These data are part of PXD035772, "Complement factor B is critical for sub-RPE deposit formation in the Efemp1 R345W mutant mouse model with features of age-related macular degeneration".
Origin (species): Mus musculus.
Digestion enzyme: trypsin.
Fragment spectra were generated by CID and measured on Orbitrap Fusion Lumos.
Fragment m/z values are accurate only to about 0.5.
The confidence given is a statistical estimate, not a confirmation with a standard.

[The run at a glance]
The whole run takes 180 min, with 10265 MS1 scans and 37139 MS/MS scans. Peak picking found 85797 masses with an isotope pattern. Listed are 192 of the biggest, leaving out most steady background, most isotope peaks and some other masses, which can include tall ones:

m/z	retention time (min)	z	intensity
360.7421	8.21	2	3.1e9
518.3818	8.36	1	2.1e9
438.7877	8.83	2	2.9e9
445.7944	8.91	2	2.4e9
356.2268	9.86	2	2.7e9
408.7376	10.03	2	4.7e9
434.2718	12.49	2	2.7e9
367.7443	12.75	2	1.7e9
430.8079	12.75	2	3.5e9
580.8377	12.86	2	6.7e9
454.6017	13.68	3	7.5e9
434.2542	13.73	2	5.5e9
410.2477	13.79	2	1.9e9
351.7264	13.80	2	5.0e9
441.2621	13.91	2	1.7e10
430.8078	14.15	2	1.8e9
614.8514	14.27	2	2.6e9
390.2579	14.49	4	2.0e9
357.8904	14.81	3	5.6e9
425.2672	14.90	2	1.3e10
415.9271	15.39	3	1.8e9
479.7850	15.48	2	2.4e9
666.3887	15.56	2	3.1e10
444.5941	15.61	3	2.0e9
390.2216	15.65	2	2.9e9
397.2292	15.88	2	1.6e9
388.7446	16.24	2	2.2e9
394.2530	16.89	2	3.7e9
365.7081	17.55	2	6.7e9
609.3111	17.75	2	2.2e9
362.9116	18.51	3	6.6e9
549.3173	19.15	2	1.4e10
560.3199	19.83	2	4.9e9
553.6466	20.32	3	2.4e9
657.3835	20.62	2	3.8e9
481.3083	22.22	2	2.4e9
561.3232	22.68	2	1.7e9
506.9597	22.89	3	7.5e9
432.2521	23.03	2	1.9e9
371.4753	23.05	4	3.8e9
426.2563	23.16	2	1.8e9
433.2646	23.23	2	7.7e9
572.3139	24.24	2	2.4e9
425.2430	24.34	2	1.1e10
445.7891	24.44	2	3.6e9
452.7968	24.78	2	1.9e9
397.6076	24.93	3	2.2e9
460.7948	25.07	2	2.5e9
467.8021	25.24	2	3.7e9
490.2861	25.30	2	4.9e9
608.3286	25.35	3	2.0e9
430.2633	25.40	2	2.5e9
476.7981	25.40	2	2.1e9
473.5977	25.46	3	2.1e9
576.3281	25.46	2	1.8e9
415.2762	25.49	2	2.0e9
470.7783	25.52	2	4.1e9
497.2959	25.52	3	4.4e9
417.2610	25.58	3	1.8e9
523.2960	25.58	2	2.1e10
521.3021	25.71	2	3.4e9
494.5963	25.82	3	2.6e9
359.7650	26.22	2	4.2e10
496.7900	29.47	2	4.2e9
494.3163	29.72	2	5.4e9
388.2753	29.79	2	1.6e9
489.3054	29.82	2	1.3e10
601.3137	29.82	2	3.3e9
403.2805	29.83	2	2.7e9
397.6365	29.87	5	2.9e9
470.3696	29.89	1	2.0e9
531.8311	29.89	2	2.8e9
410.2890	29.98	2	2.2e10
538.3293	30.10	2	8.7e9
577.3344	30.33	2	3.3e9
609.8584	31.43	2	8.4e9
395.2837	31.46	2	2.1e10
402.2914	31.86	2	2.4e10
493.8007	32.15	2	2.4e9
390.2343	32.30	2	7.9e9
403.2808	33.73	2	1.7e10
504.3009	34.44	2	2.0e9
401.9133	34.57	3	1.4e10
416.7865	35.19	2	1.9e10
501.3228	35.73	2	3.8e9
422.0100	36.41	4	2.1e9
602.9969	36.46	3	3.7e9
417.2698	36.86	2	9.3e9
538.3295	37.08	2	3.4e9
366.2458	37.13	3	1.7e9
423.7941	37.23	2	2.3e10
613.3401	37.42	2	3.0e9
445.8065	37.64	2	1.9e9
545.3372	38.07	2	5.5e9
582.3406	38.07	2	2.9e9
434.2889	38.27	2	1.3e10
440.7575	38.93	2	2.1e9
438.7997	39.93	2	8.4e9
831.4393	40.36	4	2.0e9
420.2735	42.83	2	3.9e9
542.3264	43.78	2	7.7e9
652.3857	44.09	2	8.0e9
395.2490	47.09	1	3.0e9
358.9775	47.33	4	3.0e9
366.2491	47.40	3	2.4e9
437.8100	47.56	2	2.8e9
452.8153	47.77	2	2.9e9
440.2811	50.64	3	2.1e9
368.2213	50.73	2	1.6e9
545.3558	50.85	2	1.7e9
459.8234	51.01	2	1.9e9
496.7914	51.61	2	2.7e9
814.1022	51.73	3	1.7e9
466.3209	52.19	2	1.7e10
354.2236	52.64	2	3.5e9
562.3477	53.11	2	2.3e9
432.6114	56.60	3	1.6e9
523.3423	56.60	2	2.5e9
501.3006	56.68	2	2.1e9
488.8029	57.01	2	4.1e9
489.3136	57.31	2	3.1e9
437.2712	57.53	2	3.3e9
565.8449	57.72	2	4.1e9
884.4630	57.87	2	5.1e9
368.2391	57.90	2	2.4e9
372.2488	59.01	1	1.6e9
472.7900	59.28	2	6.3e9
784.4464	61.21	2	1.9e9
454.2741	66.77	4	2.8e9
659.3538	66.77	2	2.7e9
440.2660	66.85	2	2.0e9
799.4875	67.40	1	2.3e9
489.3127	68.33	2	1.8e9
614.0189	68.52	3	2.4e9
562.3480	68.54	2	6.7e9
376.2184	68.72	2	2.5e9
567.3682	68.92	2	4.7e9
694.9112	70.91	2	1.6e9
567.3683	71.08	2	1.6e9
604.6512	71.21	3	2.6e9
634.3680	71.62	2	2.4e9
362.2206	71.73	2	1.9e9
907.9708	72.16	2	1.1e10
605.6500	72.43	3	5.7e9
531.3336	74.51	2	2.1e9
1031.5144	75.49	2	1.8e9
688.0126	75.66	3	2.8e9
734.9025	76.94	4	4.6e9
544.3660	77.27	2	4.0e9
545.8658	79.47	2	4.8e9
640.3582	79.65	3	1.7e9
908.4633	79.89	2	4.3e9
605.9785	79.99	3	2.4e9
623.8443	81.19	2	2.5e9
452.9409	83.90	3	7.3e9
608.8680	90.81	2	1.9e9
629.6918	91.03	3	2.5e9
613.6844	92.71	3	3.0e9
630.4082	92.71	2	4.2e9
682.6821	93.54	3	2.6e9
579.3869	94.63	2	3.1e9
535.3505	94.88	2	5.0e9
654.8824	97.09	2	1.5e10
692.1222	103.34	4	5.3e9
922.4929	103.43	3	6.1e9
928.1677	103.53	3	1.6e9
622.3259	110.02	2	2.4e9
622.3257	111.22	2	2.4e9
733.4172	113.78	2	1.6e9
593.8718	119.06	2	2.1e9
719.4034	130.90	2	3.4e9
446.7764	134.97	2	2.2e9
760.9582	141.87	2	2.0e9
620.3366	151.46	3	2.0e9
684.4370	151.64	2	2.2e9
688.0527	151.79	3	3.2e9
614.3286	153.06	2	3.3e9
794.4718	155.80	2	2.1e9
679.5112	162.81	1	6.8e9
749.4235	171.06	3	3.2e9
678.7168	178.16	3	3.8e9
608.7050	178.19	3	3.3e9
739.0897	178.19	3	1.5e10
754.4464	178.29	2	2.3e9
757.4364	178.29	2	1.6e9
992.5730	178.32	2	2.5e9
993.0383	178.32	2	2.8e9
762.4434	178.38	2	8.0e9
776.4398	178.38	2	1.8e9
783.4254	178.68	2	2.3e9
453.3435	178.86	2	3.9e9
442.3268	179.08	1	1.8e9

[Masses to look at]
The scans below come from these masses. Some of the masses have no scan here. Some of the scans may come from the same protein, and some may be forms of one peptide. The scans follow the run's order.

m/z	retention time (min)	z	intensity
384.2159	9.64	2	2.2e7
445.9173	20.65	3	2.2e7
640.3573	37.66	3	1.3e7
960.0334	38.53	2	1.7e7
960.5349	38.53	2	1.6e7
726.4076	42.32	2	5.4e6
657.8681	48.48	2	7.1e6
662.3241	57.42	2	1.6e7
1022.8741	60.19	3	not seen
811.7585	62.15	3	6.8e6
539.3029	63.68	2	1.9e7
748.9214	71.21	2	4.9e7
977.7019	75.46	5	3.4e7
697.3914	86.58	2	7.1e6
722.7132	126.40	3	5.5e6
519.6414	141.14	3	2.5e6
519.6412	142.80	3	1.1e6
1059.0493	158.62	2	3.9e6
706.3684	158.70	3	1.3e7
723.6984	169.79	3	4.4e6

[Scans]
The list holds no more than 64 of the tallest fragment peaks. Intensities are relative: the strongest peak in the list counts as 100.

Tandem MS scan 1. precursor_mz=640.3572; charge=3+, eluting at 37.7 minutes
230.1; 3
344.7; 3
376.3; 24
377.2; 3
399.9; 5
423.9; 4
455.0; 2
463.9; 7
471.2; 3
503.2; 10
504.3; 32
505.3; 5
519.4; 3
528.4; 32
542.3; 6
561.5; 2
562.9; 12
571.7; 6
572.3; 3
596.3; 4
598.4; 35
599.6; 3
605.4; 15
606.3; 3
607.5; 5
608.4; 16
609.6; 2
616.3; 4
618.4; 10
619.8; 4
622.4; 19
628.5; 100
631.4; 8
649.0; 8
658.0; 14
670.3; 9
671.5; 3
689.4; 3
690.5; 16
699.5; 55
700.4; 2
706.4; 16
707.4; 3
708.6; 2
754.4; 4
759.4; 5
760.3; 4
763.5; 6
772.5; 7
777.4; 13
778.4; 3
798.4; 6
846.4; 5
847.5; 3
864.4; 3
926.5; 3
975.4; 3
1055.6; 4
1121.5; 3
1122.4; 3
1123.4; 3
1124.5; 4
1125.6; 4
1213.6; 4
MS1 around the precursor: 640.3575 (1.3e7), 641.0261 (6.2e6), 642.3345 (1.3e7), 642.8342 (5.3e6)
Identified fragments: 376.3: y1, 504.3: y2, 605.4: y3, 706.4: y4, 777.4: y5, 864.4: y6, 1121.5: y8, 561.5: y8(2+), 471.2: b3, 542.3: b4, 670.3: b5, 798.4: b6, 926.5: b7, 463.9: b7(2+), 1055.6: b8, 528.4: b8(2+), 571.7: b9(2+), 1213.6: b10, 607.5: b10(2+), 658.0: b11(2+), 772.5: b13(2+), 759.4: y5-H2O, 846.4: y6-H2O, 1125.6: b9-NH3, 562.9: b9-H2O(2+), 598.4: b10-H2O(2+), 699.5: b12-H2O(2+), 377.2: y1+i, 505.3: y2+i, 606.3: y3+i, 671.5: b5+i, 707.4: y4+i, 778.4: y5+i
Proposed sequence: (tmt)-AVAAQQQESATTQK(tmt) (0.99)
Source protein: Short-wave-sensitive opsin 1 (Opn1sw, P51491)

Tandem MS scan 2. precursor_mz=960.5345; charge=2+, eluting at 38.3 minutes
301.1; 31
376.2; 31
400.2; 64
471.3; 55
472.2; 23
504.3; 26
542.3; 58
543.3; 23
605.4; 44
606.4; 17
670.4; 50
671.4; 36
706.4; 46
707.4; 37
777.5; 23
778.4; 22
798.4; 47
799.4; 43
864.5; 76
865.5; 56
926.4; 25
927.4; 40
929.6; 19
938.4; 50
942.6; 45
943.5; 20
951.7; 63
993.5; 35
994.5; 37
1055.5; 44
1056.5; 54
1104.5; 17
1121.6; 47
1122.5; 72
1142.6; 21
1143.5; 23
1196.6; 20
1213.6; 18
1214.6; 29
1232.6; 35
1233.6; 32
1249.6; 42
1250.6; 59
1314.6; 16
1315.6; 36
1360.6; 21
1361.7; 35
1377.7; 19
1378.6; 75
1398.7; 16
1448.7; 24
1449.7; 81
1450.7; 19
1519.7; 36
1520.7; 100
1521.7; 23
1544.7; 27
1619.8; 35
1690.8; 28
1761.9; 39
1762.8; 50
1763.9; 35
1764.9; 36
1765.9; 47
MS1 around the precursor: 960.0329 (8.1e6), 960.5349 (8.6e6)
Identified fragments: 376.2: y1, 504.3: y2, 605.4: y3, 706.4: y4, 777.5: y5, 864.5: y6, 993.5: y7, 1121.6: y8, 1249.6: y9, 1377.7: y10, 1448.7: y11, 1519.7: y12, 301.1: b1, 400.2: b2, 471.3: b3, 542.3: b4, 670.4: b5, 798.4: b6, 926.4: b7, 1055.5: b8, 1142.6: b9, 1213.6: b10, 1314.6: b11, 1104.5: y8-NH3, 1360.6: y10-NH3, 1196.6: b10-NH3, 1398.7: b12-NH3, 472.2: b3+i, 543.3: b4+i, 606.4: y3+i
Proposed sequence: (tmt)-AVAAQQQESATTQK(tmt) picked at isotope +1 (0.99)
Source protein: Short-wave-sensitive opsin 1 (Opn1sw, P51491)

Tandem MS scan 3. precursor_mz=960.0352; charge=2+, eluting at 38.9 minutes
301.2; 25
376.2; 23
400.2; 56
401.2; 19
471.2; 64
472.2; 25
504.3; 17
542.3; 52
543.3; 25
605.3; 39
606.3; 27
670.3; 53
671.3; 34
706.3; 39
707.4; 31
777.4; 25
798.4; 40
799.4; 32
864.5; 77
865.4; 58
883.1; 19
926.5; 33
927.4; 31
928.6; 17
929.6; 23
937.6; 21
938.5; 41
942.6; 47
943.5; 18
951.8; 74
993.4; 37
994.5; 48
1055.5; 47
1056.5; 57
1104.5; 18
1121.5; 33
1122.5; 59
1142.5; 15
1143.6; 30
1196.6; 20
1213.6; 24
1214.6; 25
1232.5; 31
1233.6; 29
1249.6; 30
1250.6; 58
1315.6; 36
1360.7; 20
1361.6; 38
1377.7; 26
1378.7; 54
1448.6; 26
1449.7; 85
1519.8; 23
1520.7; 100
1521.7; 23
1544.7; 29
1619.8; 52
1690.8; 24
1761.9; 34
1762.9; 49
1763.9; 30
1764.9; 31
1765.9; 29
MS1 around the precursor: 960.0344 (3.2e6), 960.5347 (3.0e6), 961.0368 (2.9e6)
Same neutral mass as scan 1, in a different charge state. The peaks in common include scan 1's b10, y1, y2, y3, y4, y5, y6 and y8.
Identified fragments: 376.2: y1, 504.3: y2, 605.3: y3, 706.3: y4, 777.4: y5, 864.5: y6, 993.4: y7, 1121.5: y8, 1249.6: y9, 1377.7: y10, 1448.6: y11, 1519.8: y12, 301.2: b1, 400.2: b2, 471.2: b3, 542.3: b4, 670.3: b5, 798.4: b6, 926.5: b7, 1055.5: b8, 1142.5: b9, 1213.6: b10, 1104.5: y8-NH3, 1360.7: y10-NH3, 1196.6: b10-NH3, 401.2: b2+i, 472.2: b3+i, 543.3: b4+i
Proposed sequence: (tmt)-AVAAQQQESATTQK(tmt) (0.99)
Source protein: Short-wave-sensitive opsin 1 (Opn1sw, P51491)

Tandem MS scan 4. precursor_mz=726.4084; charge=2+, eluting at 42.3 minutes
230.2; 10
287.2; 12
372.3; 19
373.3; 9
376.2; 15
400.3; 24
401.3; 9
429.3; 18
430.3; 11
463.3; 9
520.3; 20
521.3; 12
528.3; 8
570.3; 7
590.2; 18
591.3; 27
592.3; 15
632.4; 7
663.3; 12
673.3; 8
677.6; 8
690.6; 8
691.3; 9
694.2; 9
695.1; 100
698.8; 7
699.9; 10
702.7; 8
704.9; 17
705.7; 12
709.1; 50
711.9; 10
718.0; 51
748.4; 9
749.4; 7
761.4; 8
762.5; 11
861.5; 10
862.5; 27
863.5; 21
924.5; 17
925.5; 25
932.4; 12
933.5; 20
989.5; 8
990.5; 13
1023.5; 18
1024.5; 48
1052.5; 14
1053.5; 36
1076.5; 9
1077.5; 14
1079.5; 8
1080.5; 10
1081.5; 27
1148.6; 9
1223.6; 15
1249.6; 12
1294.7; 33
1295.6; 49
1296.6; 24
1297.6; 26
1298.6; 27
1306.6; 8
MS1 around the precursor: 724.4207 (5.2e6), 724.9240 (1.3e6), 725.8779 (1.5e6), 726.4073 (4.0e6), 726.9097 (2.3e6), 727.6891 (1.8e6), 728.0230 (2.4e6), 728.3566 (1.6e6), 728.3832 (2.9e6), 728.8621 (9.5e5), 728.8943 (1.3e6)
Identified fragments: 376.2: y1, 463.3: y2, 520.3: y3, 591.3: y4, 761.4: y6, 862.5: y7, 287.2: b1, 590.2: b4, 691.3: b5, 748.4: b6, 861.5: b7, 932.4: b8, 989.5: b9, 1076.5: b10, 1148.6: y10-NH3, 673.3: b5-H2O, 663.3: a5
Proposed sequence: (tmt)-GSSETGLAGSK(tmt) (0.99)
Source protein: Pleckstrin homology domain containing, family A member 5 (Plekha5, E9Q6H8)

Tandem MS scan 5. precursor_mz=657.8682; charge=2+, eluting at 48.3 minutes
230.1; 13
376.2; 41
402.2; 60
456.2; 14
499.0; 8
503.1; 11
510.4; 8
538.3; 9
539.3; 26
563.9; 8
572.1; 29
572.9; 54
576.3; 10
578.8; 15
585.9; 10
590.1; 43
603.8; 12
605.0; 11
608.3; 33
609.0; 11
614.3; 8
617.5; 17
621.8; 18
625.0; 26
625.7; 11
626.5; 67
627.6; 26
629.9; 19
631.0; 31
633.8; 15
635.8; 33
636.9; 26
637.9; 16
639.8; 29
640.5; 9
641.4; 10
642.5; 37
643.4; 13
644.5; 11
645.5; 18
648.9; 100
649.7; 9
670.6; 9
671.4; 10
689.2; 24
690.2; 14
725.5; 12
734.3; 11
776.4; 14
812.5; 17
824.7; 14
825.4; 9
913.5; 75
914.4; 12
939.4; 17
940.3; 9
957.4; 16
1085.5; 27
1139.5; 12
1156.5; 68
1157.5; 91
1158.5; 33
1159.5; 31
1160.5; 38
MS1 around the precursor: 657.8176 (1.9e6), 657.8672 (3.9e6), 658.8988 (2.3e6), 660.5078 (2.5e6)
Identified fragments: 376.2: y1, 539.3: y2, 626.5: y3, 725.5: y4, 812.5: y5, 913.5: y6, 402.2: b2, 503.1: b3, 590.1: b4, 689.2: b5, 776.4: b6, 939.4: b7, 572.1: b4-H2O, 671.4: b5-H2O, 648.9: parent-H2O(2+), 627.6: y3+i, 914.4: y6+i, 940.3: b7+i
Proposed sequence: (tmt)-GDTSVSYK(tmt) (0.99)
Source protein: Lamin-B1 (Lmnb1, P14733)

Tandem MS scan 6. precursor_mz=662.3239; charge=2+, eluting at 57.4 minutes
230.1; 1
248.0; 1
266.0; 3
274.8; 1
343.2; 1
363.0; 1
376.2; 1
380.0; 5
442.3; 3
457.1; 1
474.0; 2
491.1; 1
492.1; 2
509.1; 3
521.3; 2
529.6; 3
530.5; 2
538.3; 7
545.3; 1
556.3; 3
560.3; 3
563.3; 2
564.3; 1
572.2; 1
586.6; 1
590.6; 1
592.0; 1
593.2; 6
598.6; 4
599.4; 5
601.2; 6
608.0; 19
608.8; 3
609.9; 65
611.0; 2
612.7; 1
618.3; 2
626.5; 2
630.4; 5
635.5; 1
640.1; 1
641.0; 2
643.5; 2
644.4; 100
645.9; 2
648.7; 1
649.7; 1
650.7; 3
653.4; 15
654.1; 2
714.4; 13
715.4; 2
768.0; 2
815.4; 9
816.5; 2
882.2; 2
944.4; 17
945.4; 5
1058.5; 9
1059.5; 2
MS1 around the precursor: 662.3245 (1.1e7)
Identified fragments: 266.0: y2, 380.0: y3, 509.1: y4, 882.2: y8, 442.3: b2, 556.3: b3, 643.5: b4, 714.4: b5, 815.4: b6, 944.4: b7, 1058.5: b8, 492.1: y4-NH3, 593.2: y5-NH3, 538.3: b3-H2O, 653.4: parent-H2O(2+), 715.4: b5+i, 816.5: b6+i, 945.4: b7+i, 1059.5: b8+i
Proposed sequence: (tmt)-LVNSATENC(cam)S (0.99)
Source protein: Deubiquitinase OTUD6B (Otud6b, Q8K2H2)

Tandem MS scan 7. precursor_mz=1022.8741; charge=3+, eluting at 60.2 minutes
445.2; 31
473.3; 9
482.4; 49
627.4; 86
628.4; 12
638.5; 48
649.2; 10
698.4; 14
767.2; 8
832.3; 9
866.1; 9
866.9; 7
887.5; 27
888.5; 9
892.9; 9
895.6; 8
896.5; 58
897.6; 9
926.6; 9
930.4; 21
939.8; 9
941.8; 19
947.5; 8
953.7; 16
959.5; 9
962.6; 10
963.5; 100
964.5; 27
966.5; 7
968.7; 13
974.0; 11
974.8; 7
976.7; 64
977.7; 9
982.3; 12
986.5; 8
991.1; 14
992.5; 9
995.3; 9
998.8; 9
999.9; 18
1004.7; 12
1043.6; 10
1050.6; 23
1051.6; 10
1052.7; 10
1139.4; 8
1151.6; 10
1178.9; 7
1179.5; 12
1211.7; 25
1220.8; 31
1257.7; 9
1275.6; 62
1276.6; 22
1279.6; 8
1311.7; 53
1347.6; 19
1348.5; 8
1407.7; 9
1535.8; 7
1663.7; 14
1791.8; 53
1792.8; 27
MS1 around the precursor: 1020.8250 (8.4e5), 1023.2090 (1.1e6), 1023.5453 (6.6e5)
Identified fragments: 473.3: y2, 627.4: y4, 698.4: y5, 963.5: y8, 482.4: y8(2+), 1050.6: y9, 1275.6: y12, 638.5: y12(2+), 1311.7: y23(2+), 445.2: b3, 767.2: b6, 1151.6: b9, 1279.6: b10, 1407.7: b11, 1535.8: b12, 1663.7: b13, 832.3: b13(2+), 1791.8: b14, 896.5: b14(2+), 974.0: b16(2+), 1052.7: b18(2+), 1220.8: b22(2+), 1257.7: y12-H2O, 887.5: b14-H2O(2+), 999.9: b17-H2O(2+), 1043.6: b18-H2O(2+), 1211.7: b22-H2O(2+), 628.4: y4+i, 964.5: y8+i, 1051.6: y9+i, 1276.6: y12+i, 1792.8: b14+i
Proposed sequence: (tmt)-GGTPPQQQQQQQQQPGASPPAAPGPK(tmt) (0.99)
Source protein: Glutaminase kidney isoform, mitochondrial (Gls, D3Z7P3)

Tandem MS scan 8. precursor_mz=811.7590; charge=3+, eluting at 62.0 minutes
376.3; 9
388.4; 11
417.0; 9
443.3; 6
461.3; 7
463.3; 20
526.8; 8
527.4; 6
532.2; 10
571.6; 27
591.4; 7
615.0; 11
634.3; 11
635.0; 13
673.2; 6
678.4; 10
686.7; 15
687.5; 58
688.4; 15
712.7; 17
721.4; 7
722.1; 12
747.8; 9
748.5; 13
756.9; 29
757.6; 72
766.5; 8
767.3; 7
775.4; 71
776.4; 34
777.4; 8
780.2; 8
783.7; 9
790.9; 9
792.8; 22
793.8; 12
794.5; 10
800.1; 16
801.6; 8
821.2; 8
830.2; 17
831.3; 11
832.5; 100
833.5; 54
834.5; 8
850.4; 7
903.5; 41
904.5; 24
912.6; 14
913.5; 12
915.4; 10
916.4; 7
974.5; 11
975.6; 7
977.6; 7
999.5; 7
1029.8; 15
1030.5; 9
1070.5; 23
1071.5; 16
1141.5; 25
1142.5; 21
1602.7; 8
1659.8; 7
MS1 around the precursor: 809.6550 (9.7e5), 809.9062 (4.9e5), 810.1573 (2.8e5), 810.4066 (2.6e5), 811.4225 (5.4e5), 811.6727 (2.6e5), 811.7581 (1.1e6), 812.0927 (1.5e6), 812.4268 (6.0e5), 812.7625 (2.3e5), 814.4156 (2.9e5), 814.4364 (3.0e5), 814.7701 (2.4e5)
Identified fragments: 376.3: y1, 463.3: y2, 591.4: y3, 678.4: y4, 775.4: y5, 388.4: y5(2+), 832.5: y6, 417.0: y6(2+), 903.5: y7, 974.5: y8, 912.6: b6, 999.5: b7, 1070.5: b8, 1141.5: b9, 571.6: b9(2+), 615.0: b10(2+), 686.7: b12(2+), 801.6: b15(2+), 830.2: b16(2+), 1029.8: b20(2+), 766.5: b5-H2O, 634.3: b11-H2O(2+), 721.4: b13-H2O(2+), 756.9: b14-H2O(2+), 821.2: b16-H2O(2+), 776.4: y5+i, 833.5: y6+i, 904.5: y7+i, 975.6: y8+i, 1071.5: b8+i, 1142.5: b9+i
Proposed sequence: (tmt)-LSEQPQSAASGSSAAGPSQSK(tmt) (0.99)
Source protein: SWI/SNF-related matrix-associated actin-dependent regulator of chromatin subfamily A-like protein 1 (Smarcal1, Q8BJL0)

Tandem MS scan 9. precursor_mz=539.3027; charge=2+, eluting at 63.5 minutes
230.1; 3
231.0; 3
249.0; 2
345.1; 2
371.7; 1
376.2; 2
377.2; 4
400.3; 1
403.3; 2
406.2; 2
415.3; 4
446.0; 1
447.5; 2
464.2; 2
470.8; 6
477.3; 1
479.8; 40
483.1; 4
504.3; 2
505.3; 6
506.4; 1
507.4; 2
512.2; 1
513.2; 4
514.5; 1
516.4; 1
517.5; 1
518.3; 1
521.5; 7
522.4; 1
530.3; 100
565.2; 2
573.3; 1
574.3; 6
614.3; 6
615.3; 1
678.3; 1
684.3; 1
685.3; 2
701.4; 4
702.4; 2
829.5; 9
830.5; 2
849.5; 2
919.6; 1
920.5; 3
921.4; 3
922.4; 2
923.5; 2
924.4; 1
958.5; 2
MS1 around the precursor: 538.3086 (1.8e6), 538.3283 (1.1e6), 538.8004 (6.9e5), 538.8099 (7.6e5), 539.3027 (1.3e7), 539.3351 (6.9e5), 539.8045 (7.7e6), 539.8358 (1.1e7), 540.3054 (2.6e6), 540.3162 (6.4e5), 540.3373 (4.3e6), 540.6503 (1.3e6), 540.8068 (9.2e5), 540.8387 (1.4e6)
Identified fragments: 377.2: y3, 513.2: b3, 614.3: b4, 701.4: b5, 829.5: b6, 231.0: y2-H2O, 530.3: parent-H2O(2+), 615.3: b4+i, 702.4: b5+i, 830.5: b6+i
Proposed sequence: (tmt)-AVLTSQET (0.99)
Source protein: Serotransferrin (Tf, Q921I1)

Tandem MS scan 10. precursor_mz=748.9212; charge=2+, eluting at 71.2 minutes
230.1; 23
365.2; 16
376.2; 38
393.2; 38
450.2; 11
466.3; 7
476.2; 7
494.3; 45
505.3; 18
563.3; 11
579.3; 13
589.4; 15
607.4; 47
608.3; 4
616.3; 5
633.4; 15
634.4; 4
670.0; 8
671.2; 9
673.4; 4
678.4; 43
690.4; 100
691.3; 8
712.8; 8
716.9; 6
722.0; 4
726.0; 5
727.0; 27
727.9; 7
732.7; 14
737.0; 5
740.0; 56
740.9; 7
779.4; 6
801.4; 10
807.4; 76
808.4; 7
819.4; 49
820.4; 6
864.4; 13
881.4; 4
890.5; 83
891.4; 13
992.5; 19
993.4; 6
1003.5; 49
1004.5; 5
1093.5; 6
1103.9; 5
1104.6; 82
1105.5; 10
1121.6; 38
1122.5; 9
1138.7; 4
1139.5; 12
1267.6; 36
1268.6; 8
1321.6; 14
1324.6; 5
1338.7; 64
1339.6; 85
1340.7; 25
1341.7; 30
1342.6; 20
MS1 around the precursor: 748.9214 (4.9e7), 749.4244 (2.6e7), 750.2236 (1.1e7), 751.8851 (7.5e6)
Identified fragments: 376.2: y1, 505.3: y2, 633.4: y3, 690.4: y4, 819.4: y5, 890.5: y6, 1003.5: y7, 1104.6: y8, 393.2: b1, 494.3: b2, 607.4: b3, 678.4: b4, 807.4: b5, 864.4: b6, 992.5: b7, 1121.6: b8, 616.3: y3-NH3, 673.4: y4-NH3, 801.4: y5-H2O, 476.2: b2-H2O, 589.4: b3-H2O, 365.2: a1, 466.3: a2, 579.3: a3, 779.4: a5, 1093.5: a8, 740.0: parent-H2O(2+), 608.3: b3+i, 634.4: y3+i, 691.3: y4+i, 808.4: b5+i, 820.4: y5+i, 891.4: y6+i, 993.4: b7+i, 1004.5: y7+i, 1105.5: y8+i, 1122.5: b8+i
Proposed sequence: (tmt)-YTIAEGQEK(tmt) (0.99)
Source protein: Glutaminase kidney isoform, mitochondrial (Gls, D3Z7P3)

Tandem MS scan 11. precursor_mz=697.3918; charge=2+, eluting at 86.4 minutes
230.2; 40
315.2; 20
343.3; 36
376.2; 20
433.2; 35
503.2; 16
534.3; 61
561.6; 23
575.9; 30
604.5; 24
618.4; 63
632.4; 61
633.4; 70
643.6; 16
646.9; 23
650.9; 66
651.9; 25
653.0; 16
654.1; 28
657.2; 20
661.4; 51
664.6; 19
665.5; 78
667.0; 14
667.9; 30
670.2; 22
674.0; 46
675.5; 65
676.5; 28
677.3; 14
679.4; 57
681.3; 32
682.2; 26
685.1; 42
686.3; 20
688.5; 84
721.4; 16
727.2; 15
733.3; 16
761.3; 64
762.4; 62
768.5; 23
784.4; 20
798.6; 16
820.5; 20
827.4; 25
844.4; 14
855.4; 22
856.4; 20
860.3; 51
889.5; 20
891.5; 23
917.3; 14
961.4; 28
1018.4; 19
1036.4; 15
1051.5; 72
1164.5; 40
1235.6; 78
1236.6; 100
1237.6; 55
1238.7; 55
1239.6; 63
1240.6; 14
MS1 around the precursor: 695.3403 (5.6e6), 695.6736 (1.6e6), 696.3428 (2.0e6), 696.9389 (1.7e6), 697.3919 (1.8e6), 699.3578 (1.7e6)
Identified fragments: 376.2: y1, 433.2: y2, 534.3: y3, 633.4: y4, 762.4: y5, 891.5: y6, 1051.5: y7, 343.3: b1, 503.2: b2, 761.3: b4, 860.3: b5, 961.4: b6, 1018.4: b7, 315.2: a1, 733.3: a4, 688.5: parent-H2O(2+)
Proposed sequence: (tmt)-LC(cam)EEVTGK(tmt) (0.99)
Source protein: Laminin subunit alpha-3 (Lama3, Q61789)

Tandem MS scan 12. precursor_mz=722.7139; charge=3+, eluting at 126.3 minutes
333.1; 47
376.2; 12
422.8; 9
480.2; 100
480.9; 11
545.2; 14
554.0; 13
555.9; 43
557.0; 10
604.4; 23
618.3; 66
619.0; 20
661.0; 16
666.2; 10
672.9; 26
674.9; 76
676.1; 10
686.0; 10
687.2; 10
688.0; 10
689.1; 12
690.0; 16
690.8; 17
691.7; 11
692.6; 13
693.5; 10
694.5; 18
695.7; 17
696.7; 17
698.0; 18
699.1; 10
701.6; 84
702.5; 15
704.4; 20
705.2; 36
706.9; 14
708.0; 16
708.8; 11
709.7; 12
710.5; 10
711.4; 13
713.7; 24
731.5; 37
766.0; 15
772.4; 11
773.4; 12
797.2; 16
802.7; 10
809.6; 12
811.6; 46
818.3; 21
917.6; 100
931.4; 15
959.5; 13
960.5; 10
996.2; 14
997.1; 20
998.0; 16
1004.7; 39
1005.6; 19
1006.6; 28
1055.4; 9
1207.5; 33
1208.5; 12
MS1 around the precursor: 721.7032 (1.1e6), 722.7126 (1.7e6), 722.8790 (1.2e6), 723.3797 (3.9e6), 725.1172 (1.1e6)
Identified fragments: 333.1: y3, 545.2: y5, 705.2: y6, 818.3: y7, 931.4: y8, 1207.5: y10, 604.4: y10(2+), 422.8: b3(2+), 959.5: b4, 480.2: b4(2+), 554.0: b5(2+), 618.3: b6(2+), 674.9: b7(2+), 731.5: b8(2+), 811.6: b9(2+), 917.6: b11(2+), 960.5: b4+i, 1208.5: y10+i
Proposed sequence: (tmt)-K(tmt)QEDFELLC(cam)PDGTR (0.99)
Source protein: Serotransferrin (Tf, Q921I1)

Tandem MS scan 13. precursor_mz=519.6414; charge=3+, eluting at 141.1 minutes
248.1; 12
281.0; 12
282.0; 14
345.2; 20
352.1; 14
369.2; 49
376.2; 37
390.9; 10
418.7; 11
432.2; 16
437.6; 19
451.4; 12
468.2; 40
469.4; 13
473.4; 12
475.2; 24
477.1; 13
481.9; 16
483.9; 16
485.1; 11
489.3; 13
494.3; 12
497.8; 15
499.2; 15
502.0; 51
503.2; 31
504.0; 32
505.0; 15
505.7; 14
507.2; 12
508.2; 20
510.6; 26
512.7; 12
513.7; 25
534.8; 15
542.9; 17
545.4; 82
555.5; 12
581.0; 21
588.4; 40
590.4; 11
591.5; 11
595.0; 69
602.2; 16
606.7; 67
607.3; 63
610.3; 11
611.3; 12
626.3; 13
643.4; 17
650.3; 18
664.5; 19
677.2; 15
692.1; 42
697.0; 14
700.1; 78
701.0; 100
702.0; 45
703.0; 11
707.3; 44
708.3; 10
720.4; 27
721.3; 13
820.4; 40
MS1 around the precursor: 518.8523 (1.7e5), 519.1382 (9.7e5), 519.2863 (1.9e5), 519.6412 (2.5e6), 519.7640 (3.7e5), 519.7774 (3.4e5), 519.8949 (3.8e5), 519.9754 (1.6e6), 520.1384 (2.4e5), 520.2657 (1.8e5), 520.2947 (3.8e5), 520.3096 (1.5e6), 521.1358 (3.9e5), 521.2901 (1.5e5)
Identified fragments: 369.2: y3, 468.2: y4, 376.2: y10(3+), 606.7: y11(2+), 345.2: b1, 432.2: b2, 650.3: b4, 707.3: b5, 820.4: b6, 545.4: b8(2+), 595.0: b9(2+), 643.4: b10(2+), 692.1: b11(2+), 475.2: a3, 352.1: y3-NH3 or y9(3+), 708.3: b5+i
Proposed sequence: (tmt)-DSAFGLLRVPPR (0.99)
Source protein: Serotransferrin (Tf, Q921I1)

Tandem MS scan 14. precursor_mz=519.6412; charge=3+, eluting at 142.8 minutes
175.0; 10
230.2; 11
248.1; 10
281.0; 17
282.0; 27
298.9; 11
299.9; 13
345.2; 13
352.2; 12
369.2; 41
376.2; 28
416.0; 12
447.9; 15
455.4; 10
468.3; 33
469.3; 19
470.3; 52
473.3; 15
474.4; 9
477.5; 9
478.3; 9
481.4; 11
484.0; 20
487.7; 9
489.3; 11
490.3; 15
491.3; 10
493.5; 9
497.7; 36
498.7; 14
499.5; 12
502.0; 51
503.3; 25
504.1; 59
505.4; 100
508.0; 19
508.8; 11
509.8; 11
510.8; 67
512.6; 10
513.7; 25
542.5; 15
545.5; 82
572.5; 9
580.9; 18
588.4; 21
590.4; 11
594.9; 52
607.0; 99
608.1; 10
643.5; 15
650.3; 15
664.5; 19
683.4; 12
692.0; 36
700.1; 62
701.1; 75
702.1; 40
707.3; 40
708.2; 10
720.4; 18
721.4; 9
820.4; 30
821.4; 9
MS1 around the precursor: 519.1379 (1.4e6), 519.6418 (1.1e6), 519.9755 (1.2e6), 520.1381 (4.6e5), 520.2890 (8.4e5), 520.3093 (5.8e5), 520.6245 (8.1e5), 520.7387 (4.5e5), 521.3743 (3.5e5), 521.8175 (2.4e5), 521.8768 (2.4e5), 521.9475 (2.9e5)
Same precursor as scan 13, but 2 min later. Recurring here: that scan's b6, b8(2+), b9(2+), b10(2+), b11(2+), y3, y4 and y11(2+).
Identified fragments: 175.0: y1, 369.2: y3, 468.3: y4, 607.0: y11(2+), 345.2: b1, 503.3: b3, 650.3: b4, 707.3: b5, 820.4: b6, 545.5: b8(2+), 594.9: b9(2+), 643.5: b10(2+), 692.0: b11(2+), 513.7: parent-H2O(3+), 708.2: b5+i, 821.4: b6+i
Proposed sequence: (tmt)-DSAFGLLRVPPR (0.99)
Source protein: Serotransferrin (Tf, Q921I1)

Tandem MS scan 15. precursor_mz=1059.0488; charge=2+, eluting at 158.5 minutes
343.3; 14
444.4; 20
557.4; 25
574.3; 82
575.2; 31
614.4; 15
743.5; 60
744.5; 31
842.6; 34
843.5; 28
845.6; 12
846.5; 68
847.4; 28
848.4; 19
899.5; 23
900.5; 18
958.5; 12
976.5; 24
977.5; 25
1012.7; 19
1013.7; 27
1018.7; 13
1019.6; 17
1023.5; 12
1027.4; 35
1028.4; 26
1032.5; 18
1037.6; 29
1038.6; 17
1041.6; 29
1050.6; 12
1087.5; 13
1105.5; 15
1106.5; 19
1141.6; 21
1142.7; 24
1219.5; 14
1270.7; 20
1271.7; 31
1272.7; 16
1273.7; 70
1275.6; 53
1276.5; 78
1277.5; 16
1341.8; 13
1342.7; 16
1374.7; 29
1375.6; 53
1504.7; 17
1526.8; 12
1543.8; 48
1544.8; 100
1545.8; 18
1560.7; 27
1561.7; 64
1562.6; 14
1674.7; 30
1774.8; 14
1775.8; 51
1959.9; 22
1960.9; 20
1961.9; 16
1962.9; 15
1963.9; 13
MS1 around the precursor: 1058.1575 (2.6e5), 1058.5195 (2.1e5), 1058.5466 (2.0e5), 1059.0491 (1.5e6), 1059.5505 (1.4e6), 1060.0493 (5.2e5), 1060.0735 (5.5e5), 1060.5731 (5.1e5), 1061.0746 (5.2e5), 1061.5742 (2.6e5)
Identified fragments: 574.3: y6, 847.4: y9, 976.5: y10, 1105.5: y11, 1275.6: y13, 1374.7: y14, 1560.7: y16, 1774.8: y18, 343.3: b1, 444.4: b2, 557.4: b3, 614.4: b4, 743.5: b5, 842.6: b6, 899.5: b7, 1012.7: b8, 1141.6: b9, 1270.7: b10, 1341.8: b11, 1543.8: b13, 958.5: y10-H2O, 1087.5: y11-H2O, 575.2: y6+i, 744.5: b5+i, 848.4: y9+i
Proposed sequence: (tmt)-LTLGEVGLEEASDTGSGPR (0.99)
Source protein: Laminin subunit alpha-3 (Lama3, Q61789)

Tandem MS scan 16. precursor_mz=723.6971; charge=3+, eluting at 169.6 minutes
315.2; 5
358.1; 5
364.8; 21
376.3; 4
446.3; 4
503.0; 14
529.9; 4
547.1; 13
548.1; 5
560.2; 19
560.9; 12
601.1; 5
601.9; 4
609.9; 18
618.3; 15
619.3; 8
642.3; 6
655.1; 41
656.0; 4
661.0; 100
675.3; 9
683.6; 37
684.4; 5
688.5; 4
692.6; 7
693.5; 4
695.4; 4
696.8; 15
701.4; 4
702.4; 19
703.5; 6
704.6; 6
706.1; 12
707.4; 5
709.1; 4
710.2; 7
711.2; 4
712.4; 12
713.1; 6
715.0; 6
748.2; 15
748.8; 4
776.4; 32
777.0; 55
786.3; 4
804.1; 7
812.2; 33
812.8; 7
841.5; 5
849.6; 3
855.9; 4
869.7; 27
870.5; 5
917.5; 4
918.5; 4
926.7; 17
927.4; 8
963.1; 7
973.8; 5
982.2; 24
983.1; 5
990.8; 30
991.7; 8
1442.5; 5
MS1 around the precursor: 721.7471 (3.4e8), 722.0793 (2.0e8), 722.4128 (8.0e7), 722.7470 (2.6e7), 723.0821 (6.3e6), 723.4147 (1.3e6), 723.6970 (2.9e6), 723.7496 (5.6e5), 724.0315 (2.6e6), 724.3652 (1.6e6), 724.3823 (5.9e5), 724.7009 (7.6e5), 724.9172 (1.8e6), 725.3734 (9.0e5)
Identified fragments: 376.3: y1, 315.2: y3(2+), 364.8: y4(2+), 446.3: y5(2+), 503.0: y6(2+), 560.2: y7(2+), 609.9: y8(2+), 683.6: y9(2+), 748.2: y10(2+), 776.4: y11(2+), 812.2: y12(2+), 869.7: y13(2+), 926.7: y14(2+), 990.8: y15(2+), 661.0: y15(3+), 547.1: b4, 618.3: b5, 675.3: b6, 804.1: b7, 786.3: b7-H2O, 712.4: b12-H2O(2+), 548.1: b4+i
Proposed sequence: (ac)-M(ox)QNDAGEFVDLYVPRK(tmt) (0.99)
Source protein: Small ribosomal subunit protein eS21 (Rps21, Q9CQR2)

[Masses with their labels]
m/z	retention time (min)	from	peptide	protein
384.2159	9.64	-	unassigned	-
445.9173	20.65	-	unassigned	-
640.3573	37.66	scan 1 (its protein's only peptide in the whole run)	(tmt)-AVAAQQQESATTQK(tmt)	Opn1sw (rests on one peptide)
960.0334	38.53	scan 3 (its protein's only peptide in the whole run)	(tmt)-AVAAQQQESATTQK(tmt)	Opn1sw (rests on one peptide)
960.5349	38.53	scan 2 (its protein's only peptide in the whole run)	(tmt)-AVAAQQQESATTQK(tmt) picked at isotope +1	Opn1sw (rests on one peptide)
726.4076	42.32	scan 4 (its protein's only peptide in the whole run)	(tmt)-GSSETGLAGSK(tmt)	Plekha5 (rests on one peptide)
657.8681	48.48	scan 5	(tmt)-GDTSVSYK(tmt)	Lmnb1
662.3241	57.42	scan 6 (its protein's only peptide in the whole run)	(tmt)-LVNSATENC(cam)S	Otud6b (rests on one peptide)
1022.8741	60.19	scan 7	(tmt)-GGTPPQQQQQQQQQPGASPPAAPGPK(tmt)	Gls
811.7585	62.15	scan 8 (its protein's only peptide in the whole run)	(tmt)-LSEQPQSAASGSSAAGPSQSK(tmt)	Smarcal1 (rests on one peptide)
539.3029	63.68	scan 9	(tmt)-AVLTSQET	Tf
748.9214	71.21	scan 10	(tmt)-YTIAEGQEK(tmt)	Gls
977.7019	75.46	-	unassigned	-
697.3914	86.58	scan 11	(tmt)-LC(cam)EEVTGK(tmt)	Lama3
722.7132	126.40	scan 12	(tmt)-K(tmt)QEDFELLC(cam)PDGTR	Tf
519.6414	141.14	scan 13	(tmt)-DSAFGLLRVPPR	Tf
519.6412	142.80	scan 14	(tmt)-DSAFGLLRVPPR	Tf
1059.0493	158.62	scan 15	(tmt)-LTLGEVGLEEASDTGSGPR	Lama3
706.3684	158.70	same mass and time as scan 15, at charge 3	(tmt)-LTLGEVGLEEASDTGSGPR	Lama3
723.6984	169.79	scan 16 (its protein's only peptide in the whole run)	(ac)-M(ox)QNDAGEFVDLYVPRK(tmt)	Rps21 (rests on one peptide)

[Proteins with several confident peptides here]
- Scans 7 and 10: 2 peptides of Glutaminase kidney isoform, mitochondrial (Gls, D3Z7P3). These scans cover residues 86-111 and 150-158 of its 674 residues.
- Scans 9, 12, 13 and 14: 3 peptides of Serotransferrin (Tf, Q921I1). These scans cover residues 316-327, 575-588 and 619-626 of its 697 residues.
- Scans 11 and 15: 2 peptides of Laminin subunit alpha-3 (Lama3, Q61789). These scans cover residues 1315-1322 and 1626-1644 of its 3330 residues.